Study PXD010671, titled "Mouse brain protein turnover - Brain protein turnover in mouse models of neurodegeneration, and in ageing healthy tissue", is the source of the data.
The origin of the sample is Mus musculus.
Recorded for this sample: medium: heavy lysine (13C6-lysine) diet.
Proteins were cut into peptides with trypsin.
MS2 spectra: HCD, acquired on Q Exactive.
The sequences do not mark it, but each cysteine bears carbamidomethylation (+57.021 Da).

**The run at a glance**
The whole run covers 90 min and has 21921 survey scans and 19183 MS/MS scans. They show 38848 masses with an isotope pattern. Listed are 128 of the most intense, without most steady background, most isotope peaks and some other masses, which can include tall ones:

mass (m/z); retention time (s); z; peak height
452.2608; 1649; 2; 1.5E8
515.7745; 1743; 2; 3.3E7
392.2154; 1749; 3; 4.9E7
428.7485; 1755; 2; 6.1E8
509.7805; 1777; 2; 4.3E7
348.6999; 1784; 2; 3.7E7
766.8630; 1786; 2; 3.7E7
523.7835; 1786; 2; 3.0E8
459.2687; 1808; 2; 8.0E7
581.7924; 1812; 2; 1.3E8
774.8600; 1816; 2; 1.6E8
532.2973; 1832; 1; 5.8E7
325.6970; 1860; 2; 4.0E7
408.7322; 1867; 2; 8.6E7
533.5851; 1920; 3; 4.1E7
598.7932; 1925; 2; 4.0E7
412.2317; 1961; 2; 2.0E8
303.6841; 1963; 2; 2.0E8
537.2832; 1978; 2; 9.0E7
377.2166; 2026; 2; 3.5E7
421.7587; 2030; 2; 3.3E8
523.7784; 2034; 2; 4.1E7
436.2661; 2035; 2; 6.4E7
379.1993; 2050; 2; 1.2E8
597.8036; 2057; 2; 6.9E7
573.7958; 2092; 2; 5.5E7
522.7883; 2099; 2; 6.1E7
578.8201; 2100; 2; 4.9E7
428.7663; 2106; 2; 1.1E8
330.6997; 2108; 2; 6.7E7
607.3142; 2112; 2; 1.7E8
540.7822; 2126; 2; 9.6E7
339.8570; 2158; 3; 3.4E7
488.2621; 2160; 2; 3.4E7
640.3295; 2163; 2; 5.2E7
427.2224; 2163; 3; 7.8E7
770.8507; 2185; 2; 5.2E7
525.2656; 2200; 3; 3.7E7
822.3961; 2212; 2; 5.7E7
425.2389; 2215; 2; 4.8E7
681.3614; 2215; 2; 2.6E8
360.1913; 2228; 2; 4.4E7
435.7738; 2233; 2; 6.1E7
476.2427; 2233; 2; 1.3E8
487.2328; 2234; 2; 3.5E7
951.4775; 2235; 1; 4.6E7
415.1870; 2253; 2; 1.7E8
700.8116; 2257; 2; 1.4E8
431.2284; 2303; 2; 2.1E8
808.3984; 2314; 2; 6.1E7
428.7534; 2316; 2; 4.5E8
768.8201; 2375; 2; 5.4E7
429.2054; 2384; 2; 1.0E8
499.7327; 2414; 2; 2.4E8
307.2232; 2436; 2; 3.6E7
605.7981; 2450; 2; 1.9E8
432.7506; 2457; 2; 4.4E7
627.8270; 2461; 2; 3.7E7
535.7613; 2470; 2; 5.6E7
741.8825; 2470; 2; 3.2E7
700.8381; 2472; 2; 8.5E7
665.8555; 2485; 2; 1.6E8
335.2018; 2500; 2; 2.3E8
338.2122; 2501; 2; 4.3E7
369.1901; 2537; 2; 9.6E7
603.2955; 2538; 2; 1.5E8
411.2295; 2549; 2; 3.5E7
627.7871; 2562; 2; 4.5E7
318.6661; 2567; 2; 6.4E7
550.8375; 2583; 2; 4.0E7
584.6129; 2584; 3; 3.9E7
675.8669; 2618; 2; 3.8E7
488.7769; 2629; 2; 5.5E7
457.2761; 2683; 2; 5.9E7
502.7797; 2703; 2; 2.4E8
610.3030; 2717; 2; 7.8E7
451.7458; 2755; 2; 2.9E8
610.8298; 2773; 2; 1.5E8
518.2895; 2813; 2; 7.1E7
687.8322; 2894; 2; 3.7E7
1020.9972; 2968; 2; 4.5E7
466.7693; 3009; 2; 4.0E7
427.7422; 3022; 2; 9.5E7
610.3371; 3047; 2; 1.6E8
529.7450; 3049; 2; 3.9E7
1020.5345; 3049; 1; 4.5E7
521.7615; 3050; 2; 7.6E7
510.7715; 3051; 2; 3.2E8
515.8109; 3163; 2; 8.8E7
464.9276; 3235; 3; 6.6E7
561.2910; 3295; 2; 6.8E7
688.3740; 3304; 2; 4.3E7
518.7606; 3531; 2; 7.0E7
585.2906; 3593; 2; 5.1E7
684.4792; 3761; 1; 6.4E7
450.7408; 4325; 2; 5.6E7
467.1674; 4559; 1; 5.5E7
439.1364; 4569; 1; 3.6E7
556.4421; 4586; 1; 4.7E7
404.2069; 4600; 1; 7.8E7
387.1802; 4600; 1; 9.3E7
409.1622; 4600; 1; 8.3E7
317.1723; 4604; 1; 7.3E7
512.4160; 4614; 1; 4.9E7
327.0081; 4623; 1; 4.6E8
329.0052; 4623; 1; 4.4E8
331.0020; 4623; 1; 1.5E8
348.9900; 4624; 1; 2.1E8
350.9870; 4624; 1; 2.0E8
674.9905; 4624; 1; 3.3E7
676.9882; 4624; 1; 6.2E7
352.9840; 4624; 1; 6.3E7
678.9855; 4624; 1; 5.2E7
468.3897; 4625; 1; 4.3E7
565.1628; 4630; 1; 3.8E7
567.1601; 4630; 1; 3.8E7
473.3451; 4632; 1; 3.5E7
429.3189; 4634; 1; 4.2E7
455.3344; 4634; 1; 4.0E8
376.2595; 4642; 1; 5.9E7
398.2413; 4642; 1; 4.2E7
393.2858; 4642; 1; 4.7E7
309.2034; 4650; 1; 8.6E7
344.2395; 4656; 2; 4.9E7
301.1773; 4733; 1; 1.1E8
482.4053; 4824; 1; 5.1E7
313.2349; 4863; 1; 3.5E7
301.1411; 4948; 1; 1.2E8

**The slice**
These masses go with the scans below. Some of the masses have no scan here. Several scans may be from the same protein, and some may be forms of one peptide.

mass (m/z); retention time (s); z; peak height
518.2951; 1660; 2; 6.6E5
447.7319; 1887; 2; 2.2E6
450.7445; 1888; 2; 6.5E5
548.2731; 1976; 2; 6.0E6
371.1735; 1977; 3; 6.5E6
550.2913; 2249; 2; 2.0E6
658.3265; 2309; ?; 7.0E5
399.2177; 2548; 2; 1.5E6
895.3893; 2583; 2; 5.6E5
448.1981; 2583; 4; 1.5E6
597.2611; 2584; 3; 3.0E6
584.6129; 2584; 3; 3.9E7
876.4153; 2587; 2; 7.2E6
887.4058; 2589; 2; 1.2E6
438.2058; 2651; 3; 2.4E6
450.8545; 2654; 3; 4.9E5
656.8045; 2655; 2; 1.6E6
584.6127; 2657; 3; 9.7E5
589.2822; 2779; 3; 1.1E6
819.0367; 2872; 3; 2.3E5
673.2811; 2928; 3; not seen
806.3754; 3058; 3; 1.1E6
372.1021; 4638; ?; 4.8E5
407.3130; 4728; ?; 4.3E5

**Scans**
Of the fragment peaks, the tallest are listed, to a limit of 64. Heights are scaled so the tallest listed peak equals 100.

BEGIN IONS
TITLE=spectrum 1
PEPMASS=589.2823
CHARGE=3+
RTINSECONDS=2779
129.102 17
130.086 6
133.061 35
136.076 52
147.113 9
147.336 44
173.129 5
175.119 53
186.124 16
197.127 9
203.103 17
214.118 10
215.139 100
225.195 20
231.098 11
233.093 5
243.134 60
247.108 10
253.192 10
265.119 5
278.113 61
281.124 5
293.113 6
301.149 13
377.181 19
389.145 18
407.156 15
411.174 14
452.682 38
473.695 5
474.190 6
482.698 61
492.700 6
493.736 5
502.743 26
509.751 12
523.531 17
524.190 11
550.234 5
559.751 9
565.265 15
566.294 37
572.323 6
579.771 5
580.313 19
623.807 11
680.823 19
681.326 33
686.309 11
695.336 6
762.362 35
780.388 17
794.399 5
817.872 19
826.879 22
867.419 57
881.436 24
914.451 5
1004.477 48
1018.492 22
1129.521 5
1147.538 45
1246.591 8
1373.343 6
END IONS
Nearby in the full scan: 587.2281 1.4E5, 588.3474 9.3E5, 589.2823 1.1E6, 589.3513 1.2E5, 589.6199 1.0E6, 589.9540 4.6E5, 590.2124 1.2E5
Likeliest peptide: IEYNVE[Methyl]HSVDYVER
Confidence: 60%
Could also be: IEYNVEHSVDYVE[Methyl]R - 15%; other - 25%
Too few site-determining ions to place the modification firmly.
Peak assignments under the best match: {"imm Y": 136.076, "y1": 175.119, "internal NV-CO": 186.124, "internal NV": 214.118, "a2": 215.139, "b2": 243.134, "internal EY-CO": 265.119, "internal YN": 278.113, "internal E[Methyl]H": 281.124, "internal EY": 293.113, "internal YNV": 377.181, "internal EYN-H2O": 389.145, "internal EYN": 407.156, "b8++": 493.736, "y8++": 502.743, "y9-H2O++": 565.265, "y4": 566.294, "y10++": 623.807, "y11++": 680.823, "y5": 681.326, "b6": 762.362, "y6": 780.388, "y13-H2O++": 817.872, "y13++": 826.879, "y7": 867.419, "y8": 1004.477, "y9-H2O": 1129.521, "y9": 1147.538, "y10": 1246.591}

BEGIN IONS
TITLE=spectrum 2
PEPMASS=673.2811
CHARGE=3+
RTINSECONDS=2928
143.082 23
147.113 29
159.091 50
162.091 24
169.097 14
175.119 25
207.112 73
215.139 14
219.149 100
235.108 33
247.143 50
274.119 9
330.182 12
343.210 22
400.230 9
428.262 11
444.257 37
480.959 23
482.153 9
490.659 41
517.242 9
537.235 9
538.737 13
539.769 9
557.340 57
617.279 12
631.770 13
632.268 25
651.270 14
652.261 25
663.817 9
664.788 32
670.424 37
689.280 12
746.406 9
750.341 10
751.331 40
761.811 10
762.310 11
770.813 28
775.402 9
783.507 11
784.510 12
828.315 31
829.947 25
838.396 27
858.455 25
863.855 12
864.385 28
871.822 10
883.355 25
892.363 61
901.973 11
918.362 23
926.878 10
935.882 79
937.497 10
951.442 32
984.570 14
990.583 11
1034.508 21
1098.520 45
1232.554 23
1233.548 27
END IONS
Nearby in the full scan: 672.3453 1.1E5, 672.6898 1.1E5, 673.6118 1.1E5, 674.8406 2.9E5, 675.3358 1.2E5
Likeliest peptide: FSGWYDADLSPAGHEEAK and a potassium ion in place of a proton (+37.956 Da), position not fixed by the fragments
Confidence: 40%
Could also be: other - 60%
Peak assignments: {"y1": 147.113, "imm W": 159.091, "a2": 207.112, "b2": 235.108, "b3-H2O": 274.119, "y12++": 631.770, "y13++": 689.280, "y14-H2O++": 761.811, "y14-NH3++": 762.310, "y14++": 770.813, "y8": 838.396, "y15++": 863.855, "y16-H2O++": 883.355, "y16++": 892.363, "y17-H2O++": 926.878, "y17++": 935.882}

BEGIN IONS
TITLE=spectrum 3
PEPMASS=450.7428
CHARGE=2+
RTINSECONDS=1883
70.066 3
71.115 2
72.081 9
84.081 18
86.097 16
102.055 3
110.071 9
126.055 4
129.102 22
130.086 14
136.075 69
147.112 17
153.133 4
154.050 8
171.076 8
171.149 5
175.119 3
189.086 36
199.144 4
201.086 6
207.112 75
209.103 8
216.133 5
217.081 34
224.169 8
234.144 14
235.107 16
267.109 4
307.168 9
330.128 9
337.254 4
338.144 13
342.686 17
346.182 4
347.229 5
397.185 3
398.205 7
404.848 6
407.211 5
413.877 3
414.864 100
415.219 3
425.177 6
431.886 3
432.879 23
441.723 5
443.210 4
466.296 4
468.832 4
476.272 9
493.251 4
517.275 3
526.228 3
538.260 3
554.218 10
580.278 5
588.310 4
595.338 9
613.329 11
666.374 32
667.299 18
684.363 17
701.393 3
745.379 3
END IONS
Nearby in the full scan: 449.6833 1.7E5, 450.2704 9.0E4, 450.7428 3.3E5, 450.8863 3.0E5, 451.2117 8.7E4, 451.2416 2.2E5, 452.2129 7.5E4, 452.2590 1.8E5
Likeliest peptide: AYAEELAK[Label:13C(6)]
Confidence: 95%
Peak assignments: {"imm L/I": 86.097, "imm E": 102.055, "imm Y": 136.075, "y1": 153.133, "a2": 207.112, "y2": 224.169, "b2": 235.107, "internal AEE": 330.128, "y3": 337.254, "y7++": 415.219, "internal AEEL": 443.210, "y4": 466.296, "y5": 595.338, "y6": 666.374}

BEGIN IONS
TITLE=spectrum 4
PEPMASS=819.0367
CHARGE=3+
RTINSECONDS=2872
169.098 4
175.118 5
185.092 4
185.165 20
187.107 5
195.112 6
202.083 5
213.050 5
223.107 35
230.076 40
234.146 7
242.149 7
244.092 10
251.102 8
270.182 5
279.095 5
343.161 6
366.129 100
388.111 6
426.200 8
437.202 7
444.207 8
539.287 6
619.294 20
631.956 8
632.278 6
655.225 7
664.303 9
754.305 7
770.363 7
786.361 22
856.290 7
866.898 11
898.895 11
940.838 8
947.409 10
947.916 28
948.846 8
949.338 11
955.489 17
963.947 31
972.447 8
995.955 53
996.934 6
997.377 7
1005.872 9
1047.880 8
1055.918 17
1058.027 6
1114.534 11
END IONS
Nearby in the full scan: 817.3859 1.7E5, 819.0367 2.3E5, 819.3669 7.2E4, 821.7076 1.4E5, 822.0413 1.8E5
Likeliest peptide: SYDVPPPPM[Oxidation]EPDHPFYSNISK plus a sodium ion in place of a proton (+21.982 Da), site not determined
Confidence: 40%
Could also be: other - 60%
Peak assignments: {"a2": 223.107, "y2": 234.146, "b2": 251.102, "b3": 366.129, "y15-CH4SO++": 866.898, "y15++": 898.895, "y16++": 947.409, "y8": 955.489, "y17-CH4SO++": 963.947, "y17++": 995.955}

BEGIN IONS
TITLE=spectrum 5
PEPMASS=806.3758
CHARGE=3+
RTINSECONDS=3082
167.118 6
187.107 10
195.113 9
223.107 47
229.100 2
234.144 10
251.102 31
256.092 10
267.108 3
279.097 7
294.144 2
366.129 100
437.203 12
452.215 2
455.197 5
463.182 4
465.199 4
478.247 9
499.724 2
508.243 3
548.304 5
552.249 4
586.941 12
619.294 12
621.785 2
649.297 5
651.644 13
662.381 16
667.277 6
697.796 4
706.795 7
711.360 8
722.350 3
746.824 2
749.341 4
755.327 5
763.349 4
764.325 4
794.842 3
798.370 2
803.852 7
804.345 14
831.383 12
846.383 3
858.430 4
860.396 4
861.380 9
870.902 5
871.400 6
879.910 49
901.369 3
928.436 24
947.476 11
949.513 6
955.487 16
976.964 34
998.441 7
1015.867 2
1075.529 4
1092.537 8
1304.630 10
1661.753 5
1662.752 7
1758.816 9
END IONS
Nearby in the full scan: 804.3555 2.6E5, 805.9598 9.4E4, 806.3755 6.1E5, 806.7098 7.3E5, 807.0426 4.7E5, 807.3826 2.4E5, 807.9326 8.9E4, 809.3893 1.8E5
Likeliest peptide: SYDVPPPPMEPDHPFYSNISK
Confidence: 99%
Peak assignments: {"internal PP-CO": 167.118, "internal PP": 195.113, "a2": 223.107, "internal PM": 229.100, "y2": 234.144, "b2": 251.102, "internal YD": 279.097, "b3": 366.129, "a4": 437.203, "internal PPME": 455.197, "b4": 465.199, "y8++": 478.247, "y5": 548.304, "internal PPPME": 552.249, "internal PPPPME": 649.297, "internal PPMEPD": 667.277, "y6": 711.360, "internal PFYSNI": 722.350, "y14++": 831.383, "y7": 858.430, "y15-H2O++": 870.902, "y15-NH3++": 871.400, "y15++": 879.910, "y16++": 928.436, "y8": 955.487, "y17++": 976.964, "y9-NH3": 1075.529, "y9": 1092.537, "y11": 1304.630, "y14": 1661.753, "y14 isotope": 1662.752, "y15": 1758.816}

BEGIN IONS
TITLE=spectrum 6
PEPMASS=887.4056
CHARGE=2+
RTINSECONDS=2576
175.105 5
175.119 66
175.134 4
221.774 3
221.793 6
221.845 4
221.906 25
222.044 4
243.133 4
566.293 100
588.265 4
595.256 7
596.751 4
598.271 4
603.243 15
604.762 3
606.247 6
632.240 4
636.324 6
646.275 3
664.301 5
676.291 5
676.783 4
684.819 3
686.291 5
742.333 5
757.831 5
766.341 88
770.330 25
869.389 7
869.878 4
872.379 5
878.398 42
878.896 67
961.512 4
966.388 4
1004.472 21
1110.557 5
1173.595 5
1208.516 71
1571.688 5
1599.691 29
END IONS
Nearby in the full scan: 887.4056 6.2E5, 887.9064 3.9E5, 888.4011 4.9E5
Likeliest peptide: IEYNVEHSVDYVER with a sodium ion in place of a proton (+21.982 Da); the site is not settled
Confidence: 40%
Could also be: other - 60%
Peak assignments: {"y1": 175.119, "b2": 243.133, "y4": 566.293, "b10++": 604.762, "y11-NH3++": 676.291, "b11++": 686.291, "a6": 742.333, "y12-NH3++": 757.831, "y12++": 766.341, "b6": 770.330, "p-H2O++": 878.398, "p-NH3++": 878.896, "y8": 1004.472, "b10": 1208.516, "a13": 1571.688, "b13": 1599.691}

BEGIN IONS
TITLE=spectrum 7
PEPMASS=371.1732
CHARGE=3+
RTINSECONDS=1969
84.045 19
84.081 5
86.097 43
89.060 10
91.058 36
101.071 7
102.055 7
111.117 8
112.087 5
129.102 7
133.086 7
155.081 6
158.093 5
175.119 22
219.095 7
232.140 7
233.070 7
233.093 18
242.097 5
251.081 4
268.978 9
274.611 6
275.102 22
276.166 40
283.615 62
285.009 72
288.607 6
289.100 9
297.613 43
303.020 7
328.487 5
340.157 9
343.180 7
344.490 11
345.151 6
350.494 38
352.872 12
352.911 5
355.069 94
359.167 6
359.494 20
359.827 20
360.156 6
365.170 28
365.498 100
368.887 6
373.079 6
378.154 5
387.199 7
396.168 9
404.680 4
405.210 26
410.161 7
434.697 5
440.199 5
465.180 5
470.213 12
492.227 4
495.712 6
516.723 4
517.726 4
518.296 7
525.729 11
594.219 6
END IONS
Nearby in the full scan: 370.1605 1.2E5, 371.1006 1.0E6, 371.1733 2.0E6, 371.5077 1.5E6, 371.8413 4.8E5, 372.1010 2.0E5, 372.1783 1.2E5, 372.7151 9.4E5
Likeliest peptide: QALNEIETR and a calcium ion in place of two protons (+37.947 Da), position not fixed by the fragments
Confidence: 70%
Could also be: other - 30%
Peak assignments: {"imm E-H2O": 84.045, "imm L/I": 86.097, "a1": 101.071, "imm E": 102.055, "imm R-NH3": 112.087, "y1-NH3": 158.093, "y1": 175.119, "y2": 276.166, "y8+++": 328.487, "p-H2O+++": 365.170, "p-NH3+++": 365.498, "y3-H2O": 387.199, "y3": 405.210, "y8++": 492.227, "y4": 518.296, "b5": 594.219}

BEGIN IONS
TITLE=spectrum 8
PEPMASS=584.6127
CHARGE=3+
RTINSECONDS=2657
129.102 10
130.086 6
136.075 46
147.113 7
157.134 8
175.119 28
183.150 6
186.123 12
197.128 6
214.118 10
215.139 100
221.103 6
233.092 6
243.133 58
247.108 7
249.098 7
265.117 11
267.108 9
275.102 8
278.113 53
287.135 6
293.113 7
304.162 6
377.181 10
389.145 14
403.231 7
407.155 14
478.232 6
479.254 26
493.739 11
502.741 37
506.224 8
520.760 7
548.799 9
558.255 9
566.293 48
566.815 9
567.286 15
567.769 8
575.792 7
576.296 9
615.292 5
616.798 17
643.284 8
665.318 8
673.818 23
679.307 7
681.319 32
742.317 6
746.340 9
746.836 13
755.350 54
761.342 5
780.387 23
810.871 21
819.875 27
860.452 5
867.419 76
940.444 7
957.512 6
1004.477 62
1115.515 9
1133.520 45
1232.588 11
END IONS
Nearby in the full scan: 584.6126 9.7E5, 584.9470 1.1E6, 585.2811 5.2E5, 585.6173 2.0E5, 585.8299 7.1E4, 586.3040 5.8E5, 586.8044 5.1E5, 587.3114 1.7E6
Likeliest peptide: IEYNVEHSVDYVER
Confidence: 99%
Peak assignments: {"imm Y": 136.075, "y1": 175.119, "internal NV-CO": 186.123, "internal NV": 214.118, "a2": 215.139, "b2": 243.133, "internal EH-H2O": 249.098, "internal EY-CO": 265.117, "internal EH": 267.108, "internal EY-H2O": 275.102, "internal YN": 278.113, "y2-NH3": 287.135, "internal EY": 293.113, "y2": 304.162, "internal YNV": 377.181, "internal EYN-H2O": 389.145, "y3": 403.231, "internal EYN": 407.155, "y8-H2O++": 493.739, "y8++": 502.741, "internal EYNV": 506.224, "y9-H2O++": 558.255, "y4": 566.293, "y10++": 616.798, "y11++": 673.818, "y5": 681.319, "y12-H2O++": 746.340, "y12-NH3++": 746.836, "y12++": 755.350, "y6": 780.387, "y13-H2O++": 810.871, "y13++": 819.875, "y7": 867.419, "y8": 1004.477, "y9-H2O": 1115.515, "y9": 1133.520, "y10": 1232.588}

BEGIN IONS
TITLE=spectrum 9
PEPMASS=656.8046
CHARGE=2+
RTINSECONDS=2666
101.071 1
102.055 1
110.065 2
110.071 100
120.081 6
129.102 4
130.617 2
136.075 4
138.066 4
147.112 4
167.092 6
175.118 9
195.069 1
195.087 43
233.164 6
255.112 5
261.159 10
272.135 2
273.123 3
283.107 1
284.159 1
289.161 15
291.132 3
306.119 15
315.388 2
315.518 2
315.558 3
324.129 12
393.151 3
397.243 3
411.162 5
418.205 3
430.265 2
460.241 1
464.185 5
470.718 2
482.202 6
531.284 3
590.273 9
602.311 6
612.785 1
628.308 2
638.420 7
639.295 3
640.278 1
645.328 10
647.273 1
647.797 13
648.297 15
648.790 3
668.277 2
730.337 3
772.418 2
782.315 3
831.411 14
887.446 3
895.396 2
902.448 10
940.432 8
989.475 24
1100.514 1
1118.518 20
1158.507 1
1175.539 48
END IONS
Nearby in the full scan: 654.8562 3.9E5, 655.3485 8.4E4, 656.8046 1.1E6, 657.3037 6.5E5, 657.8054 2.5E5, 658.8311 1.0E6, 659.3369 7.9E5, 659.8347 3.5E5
Likeliest peptide: HGESAWNLENR
Confidence: 99%
Peak assignments: {"imm E": 102.055, "imm H": 110.071, "a2": 167.092, "y1": 175.118, "b2": 195.087, "y2-NH3": 272.135, "y2": 289.161, "b3-H2O": 306.119, "b3": 324.129, "b4-H2O": 393.151, "b4": 411.162, "y3": 418.205, "b5-H2O": 464.185, "b5": 482.202, "y4": 531.284, "y5-NH3": 628.308, "a6": 640.278, "y5": 645.328, "p-H2O++": 647.797, "p-H2O++ isotope": 648.297, "b6": 668.277, "b7": 782.315, "y6": 831.411, "b8": 895.396, "y7": 902.448, "y8": 989.475, "y9-H2O": 1100.514, "y9": 1118.518, "y10-NH3": 1158.507, "y10": 1175.539}

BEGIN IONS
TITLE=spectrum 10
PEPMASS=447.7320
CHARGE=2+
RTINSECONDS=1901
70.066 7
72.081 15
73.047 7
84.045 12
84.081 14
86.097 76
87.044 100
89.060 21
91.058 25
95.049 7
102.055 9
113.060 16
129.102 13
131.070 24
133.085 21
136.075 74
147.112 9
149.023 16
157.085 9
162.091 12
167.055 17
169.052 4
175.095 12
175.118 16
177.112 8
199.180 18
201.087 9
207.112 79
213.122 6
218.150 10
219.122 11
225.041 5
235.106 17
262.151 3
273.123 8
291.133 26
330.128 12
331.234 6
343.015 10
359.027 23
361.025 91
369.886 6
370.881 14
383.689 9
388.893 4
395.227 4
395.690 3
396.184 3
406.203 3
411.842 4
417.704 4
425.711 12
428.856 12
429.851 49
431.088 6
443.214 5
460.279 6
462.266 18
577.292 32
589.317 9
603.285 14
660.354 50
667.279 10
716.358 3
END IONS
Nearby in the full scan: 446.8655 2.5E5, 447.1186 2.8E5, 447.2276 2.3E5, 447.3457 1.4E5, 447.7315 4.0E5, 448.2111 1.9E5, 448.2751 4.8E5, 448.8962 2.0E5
Against scan 3, this peptide measures about 6.02 Da lighter. Shared peaks include that scan's b2. Shifted by that mass: that scan's y1 to 147.112, y2 to 218.150, y3 to 331.234, y4 to 460.279, y5 to 589.317.
Likeliest peptide: AYAEELAK
Confidence: 99%
Peak assignments: {"imm E-H2O": 84.045, "imm K-NH3": 84.081, "imm L/I": 86.097, "imm E": 102.055, "y1-H2O": 129.102, "imm Y": 136.075, "y1": 147.112, "a2": 207.112, "y2": 218.150, "b2": 235.106, "internal AEE": 330.128, "y3": 331.234, "internal AEEL": 443.214, "y4": 460.279, "y5": 589.317, "y6": 660.354}

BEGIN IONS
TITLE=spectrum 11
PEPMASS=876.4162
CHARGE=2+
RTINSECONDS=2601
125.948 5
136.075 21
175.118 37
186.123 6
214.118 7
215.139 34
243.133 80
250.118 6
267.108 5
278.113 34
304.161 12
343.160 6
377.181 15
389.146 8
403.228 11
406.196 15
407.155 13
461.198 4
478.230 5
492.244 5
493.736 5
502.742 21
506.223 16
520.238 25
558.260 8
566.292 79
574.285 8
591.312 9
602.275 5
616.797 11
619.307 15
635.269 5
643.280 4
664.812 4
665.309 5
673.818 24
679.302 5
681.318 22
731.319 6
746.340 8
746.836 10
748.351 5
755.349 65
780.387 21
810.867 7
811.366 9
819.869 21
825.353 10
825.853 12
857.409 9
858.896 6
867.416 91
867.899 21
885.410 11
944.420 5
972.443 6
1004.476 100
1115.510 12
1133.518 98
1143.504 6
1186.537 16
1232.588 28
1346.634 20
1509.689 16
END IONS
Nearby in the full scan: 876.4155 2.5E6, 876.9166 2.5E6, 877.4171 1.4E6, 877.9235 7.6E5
The same neutral mass as scan 8, at another charge. Recurring here: scan 8's y8, y8++, y9, y10, y10++, y11++, y12++ and y13++.
Likeliest peptide: IEYNVEHSVDYVER
Confidence: 99%
Peak assignments: {"imm Y": 136.075, "y1": 175.118, "internal NV-CO": 186.123, "internal NV": 214.118, "a2": 215.139, "b2": 243.133, "internal YN-CO": 250.118, "internal EH": 267.108, "internal YN": 278.113, "y2": 304.161, "internal NVE": 343.160, "internal YNV": 377.181, "internal EYN-H2O": 389.146, "y3": 403.228, "b3": 406.196, "internal EYN": 407.155, "a4": 492.244, "y8-H2O++": 493.736, "y8++": 502.742, "internal EYNV": 506.223, "b4": 520.238, "y9-H2O++": 558.260, "y4": 566.292, "a5": 591.312, "b5-NH3": 602.275, "y10++": 616.797, "b5": 619.307, "y11-H2O++": 664.812, "y11-NH3++": 665.309, "y11++": 673.818, "y5": 681.318, "b6-NH3": 731.319, "y12-H2O++": 746.340, "y12-NH3++": 746.836, "b6": 748.351, "y12++": 755.349, "y6": 780.387, "y13-H2O++": 810.867, "y13-H2O++ isotope": 811.366, "y13++": 819.869, "a7": 857.409, "y7": 867.416, "p-NH3++": 867.899, "b7": 885.410, "b8": 972.443, "y8": 1004.476, "y9-H2O": 1115.510, "y9": 1133.518, "b10": 1186.537, "y10": 1232.588, "y11": 1346.634, "y12": 1509.689}

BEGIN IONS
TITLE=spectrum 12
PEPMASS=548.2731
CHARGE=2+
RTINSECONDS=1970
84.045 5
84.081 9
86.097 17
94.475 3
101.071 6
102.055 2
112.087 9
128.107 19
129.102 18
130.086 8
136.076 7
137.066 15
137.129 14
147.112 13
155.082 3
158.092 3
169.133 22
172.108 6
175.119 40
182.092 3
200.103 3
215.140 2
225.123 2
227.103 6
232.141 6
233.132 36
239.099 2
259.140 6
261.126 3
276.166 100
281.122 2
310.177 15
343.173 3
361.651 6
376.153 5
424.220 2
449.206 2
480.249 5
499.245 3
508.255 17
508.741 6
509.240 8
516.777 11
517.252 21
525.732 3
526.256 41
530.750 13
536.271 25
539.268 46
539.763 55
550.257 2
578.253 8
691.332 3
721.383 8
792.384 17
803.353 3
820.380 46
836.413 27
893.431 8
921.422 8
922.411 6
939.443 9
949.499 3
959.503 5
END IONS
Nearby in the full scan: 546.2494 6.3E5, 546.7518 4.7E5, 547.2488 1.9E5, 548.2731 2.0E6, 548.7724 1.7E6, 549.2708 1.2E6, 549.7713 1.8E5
Likeliest peptide: QALNEIETR plus a sodium ion in place of a proton (+21.982 Da), site not determined
Confidence: 50%
Could also be: other - 50%
Peak assignments: {"imm E-H2O": 84.045, "imm L/I": 86.097, "a1": 101.071, "imm E": 102.055, "imm R-NH3": 112.087, "y1-NH3": 158.092, "a2": 172.108, "y1": 175.119, "b2-H2O": 182.092, "b2": 200.103, "y2-NH3": 259.140, "y2": 276.166, "p-H2O++": 539.268, "p-NH3++": 539.763, "a5": 550.257, "b5": 578.253, "b6": 691.332, "a7": 792.384, "b7-NH3": 803.353, "b7": 820.380, "a8": 893.431, "b8": 921.422}

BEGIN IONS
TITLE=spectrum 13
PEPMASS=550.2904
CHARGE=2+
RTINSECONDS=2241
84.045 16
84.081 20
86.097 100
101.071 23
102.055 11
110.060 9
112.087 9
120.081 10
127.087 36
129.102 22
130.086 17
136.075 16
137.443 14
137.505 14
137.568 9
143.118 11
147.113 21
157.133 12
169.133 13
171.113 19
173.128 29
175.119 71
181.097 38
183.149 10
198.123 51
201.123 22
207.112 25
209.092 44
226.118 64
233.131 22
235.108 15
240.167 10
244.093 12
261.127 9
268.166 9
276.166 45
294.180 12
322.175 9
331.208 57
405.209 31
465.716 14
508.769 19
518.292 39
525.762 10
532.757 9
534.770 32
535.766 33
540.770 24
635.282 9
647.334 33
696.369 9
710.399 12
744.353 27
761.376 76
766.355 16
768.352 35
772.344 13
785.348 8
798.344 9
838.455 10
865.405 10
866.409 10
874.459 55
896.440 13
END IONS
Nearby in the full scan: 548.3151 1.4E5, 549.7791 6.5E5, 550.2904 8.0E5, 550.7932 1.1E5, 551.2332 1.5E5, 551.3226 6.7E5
Likeliest peptide: [Delta:H(2)C(2)]-QALNEIETR
Confidence: 70%
Could also be: other - 30%
Peak assignments: {"imm E-H2O": 84.045, "imm L/I": 86.097, "imm Q": 101.071, "imm E": 102.055, "imm R-NH3": 112.087, "a1": 127.087, "y1": 175.119, "a2": 198.123, "b2-NH3": 209.092, "b2": 226.118, "internal NE": 244.093, "y2": 276.166, "b3-NH3": 322.175, "y3": 405.209, "y4": 518.292, "y5": 647.334, "y6-NH3": 744.353, "y6": 761.376, "y7": 874.459}

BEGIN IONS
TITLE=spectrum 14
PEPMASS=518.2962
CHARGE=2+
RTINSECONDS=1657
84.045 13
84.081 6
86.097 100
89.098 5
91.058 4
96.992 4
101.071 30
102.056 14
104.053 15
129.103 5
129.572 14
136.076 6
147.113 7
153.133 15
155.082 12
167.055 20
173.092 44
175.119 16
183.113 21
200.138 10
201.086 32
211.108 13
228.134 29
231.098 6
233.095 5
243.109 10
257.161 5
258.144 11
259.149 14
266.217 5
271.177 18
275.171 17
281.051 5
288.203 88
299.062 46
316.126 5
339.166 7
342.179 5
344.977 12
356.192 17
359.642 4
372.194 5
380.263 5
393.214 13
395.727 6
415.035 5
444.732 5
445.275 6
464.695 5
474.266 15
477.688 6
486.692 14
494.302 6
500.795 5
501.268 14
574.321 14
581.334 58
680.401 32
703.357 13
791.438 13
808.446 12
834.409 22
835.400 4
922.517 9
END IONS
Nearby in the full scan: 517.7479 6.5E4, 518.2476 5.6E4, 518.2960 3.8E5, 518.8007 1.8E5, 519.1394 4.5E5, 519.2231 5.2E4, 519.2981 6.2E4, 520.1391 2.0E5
Likeliest peptide: LNQVSNNIK[Label:13C(6)]
Confidence: 99%
Peak assignments: {"imm Q-NH3": 84.045, "imm L/I": 86.097, "imm Q": 101.071, "y1": 153.133, "a2": 200.138, "b2-NH3": 211.108, "b2": 228.134, "y2": 266.217, "internal SNN": 316.126, "b3-NH3": 339.166, "internal NQV": 342.179, "b3": 356.192, "y3": 380.263, "y7-H2O++": 395.727, "y4": 494.302, "y5": 581.334, "y6": 680.401, "y7-NH3": 791.438}

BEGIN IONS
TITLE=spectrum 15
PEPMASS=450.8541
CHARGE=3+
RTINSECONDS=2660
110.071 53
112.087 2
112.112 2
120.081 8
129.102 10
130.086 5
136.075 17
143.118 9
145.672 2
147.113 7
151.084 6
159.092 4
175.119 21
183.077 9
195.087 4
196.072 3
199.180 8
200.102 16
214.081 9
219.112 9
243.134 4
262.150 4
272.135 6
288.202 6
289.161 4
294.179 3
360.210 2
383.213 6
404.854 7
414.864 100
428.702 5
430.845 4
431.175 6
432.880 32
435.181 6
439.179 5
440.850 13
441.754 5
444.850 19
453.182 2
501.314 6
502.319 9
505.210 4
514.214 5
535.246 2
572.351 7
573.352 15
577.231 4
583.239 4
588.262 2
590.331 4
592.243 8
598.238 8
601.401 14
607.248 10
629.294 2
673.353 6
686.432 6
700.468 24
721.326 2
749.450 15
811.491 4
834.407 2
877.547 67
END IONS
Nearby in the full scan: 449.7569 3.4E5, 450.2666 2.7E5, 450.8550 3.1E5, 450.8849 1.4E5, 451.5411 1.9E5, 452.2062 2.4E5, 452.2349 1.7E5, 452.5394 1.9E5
Likeliest peptide: HGESAWNLENR + a calcium ion in place of two protons (+37.947 Da) (site open)
Confidence: 35%
Could also be: other - 65%
Peak assignments: {"imm H": 110.071, "imm R-NH3": 112.087, "imm W": 159.092, "y1": 175.119, "b2": 195.087, "y2-NH3": 272.135, "y2": 289.161, "y6++": 435.181, "p-H2O+++": 444.850, "y8-H2O++": 505.210, "y8++": 514.214, "y10-H2O++": 598.238, "y10++": 607.248}

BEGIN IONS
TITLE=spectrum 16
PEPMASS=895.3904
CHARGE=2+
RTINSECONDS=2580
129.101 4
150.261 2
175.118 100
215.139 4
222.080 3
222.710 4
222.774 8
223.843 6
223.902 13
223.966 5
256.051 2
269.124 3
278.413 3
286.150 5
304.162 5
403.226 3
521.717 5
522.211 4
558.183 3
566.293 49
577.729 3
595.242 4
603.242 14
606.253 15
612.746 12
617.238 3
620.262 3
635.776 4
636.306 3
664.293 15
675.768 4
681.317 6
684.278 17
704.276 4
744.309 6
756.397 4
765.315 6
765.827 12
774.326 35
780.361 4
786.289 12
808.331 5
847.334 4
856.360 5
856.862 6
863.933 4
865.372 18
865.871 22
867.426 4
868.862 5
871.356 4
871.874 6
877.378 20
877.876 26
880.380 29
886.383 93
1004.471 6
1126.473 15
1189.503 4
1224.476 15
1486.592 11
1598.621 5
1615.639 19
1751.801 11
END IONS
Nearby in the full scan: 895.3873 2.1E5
Relative to scan 11, the neutral mass is about 37.95 Da heavier. Recurring here: that scan's y1, y2, y3, y4, y5, y7 and y8. Shifted by that mass: scan 11's b4 to 558.183, b6 to 786.289, b10 to 1224.476.
Likeliest peptide: IEYNVEHSVDYVER, carrying a calcium ion in place of two protons (+37.947 Da) at an undetermined site
Confidence: 90%
Peak assignments: {"y1": 175.118, "y2-H2O": 286.150, "y2": 304.162, "y3": 403.226, "b4": 558.183, "y4": 566.293, "b10++": 612.746, "y5-NH3": 664.293, "y5": 681.317, "b6": 786.289, "b13++": 808.331, "y7": 867.426, "p-H2O++": 886.383, "y8": 1004.471, "b10": 1224.476, "b12": 1486.592, "b13-NH3": 1598.621, "b13": 1615.639}

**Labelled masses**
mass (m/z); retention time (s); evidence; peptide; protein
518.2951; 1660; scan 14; LNQVSNNIK[Label:13C(6)]; Hsd17b12
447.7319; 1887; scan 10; AYAEELAK; Hsd17b12
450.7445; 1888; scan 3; AYAEELAK[Label:13C(6)]; Hsd17b12
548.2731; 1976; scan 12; QALNEIETR with a sodium ion in place of a proton (+21.982 Da) (unlocalised) (uncertain); Stx1b, if the peptide is right
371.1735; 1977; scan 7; QALNEIETR, carrying a calcium ion in place of two protons (+37.947 Da) at an undetermined site (uncertain); Stx1b, if the peptide is right
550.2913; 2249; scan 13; [Delta:H(2)C(2)]-QALNEIETR (uncertain); Stx1b, if the peptide is right
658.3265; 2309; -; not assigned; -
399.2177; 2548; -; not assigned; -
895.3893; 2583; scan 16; IEYNVEHSVDYVER plus a calcium ion in place of two protons (+37.947 Da), site not determined; Stx1b
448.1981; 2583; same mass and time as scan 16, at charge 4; IEYNVEHSVDYVER with a calcium ion in place of two protons (+37.947 Da) (unlocalised); Stx1b
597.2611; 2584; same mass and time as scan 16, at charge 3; IEYNVEHSVDYVER + a calcium ion in place of two protons (+37.947 Da) (site open); Stx1b
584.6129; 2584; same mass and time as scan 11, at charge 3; IEYNVEHSVDYVER; Stx1b
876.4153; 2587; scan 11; IEYNVEHSVDYVER; Stx1b
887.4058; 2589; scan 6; IEYNVEHSVDYVER with a sodium ion in place of a proton (+21.982 Da) (unlocalised) (only a guess); Stx1b, if the peptide is right
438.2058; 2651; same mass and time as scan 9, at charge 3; HGESAWNLENR; Pgam1
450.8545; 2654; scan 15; HGESAWNLENR and a calcium ion in place of two protons (+37.947 Da), position not fixed by the fragments (only a guess); Pgam1, if the peptide is right
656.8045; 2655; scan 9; HGESAWNLENR; Pgam1
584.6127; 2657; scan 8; IEYNVEHSVDYVER; Stx1b
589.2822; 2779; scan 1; IEYNVE[Methyl]HSVDYVER (uncertain); Stx1b, if the peptide is right
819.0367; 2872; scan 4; SYDVPPPPM[Oxidation]EPDHPFYSNISK with a sodium ion in place of a proton (+21.982 Da); the site is not settled (only a guess); Pgam1, if the peptide is right
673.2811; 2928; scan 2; FSGWYDADLSPAGHEEAK and a potassium ion in place of a proton (+37.956 Da), position not fixed by the fragments (only a guess); Pgam1, if the peptide is right
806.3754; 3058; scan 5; SYDVPPPPMEPDHPFYSNISK; Pgam1
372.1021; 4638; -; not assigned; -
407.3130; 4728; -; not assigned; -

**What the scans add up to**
- Scans 3, 10 and 14: 2 peptides of Very-long-chain 3-oxoacyl-CoA reductase (Hsd17b12, O70503). These scans cover residues 65-72 and 87-95 of its 312 residues.
- Scans 5 and 9: 2 peptides of Phosphoglycerate mutase 1 (Pgam1, Q9DBJ1). These scans cover residues 11-21 and 118-138 of its 254 residues. Scans 2, 4 and 15 may belong here too.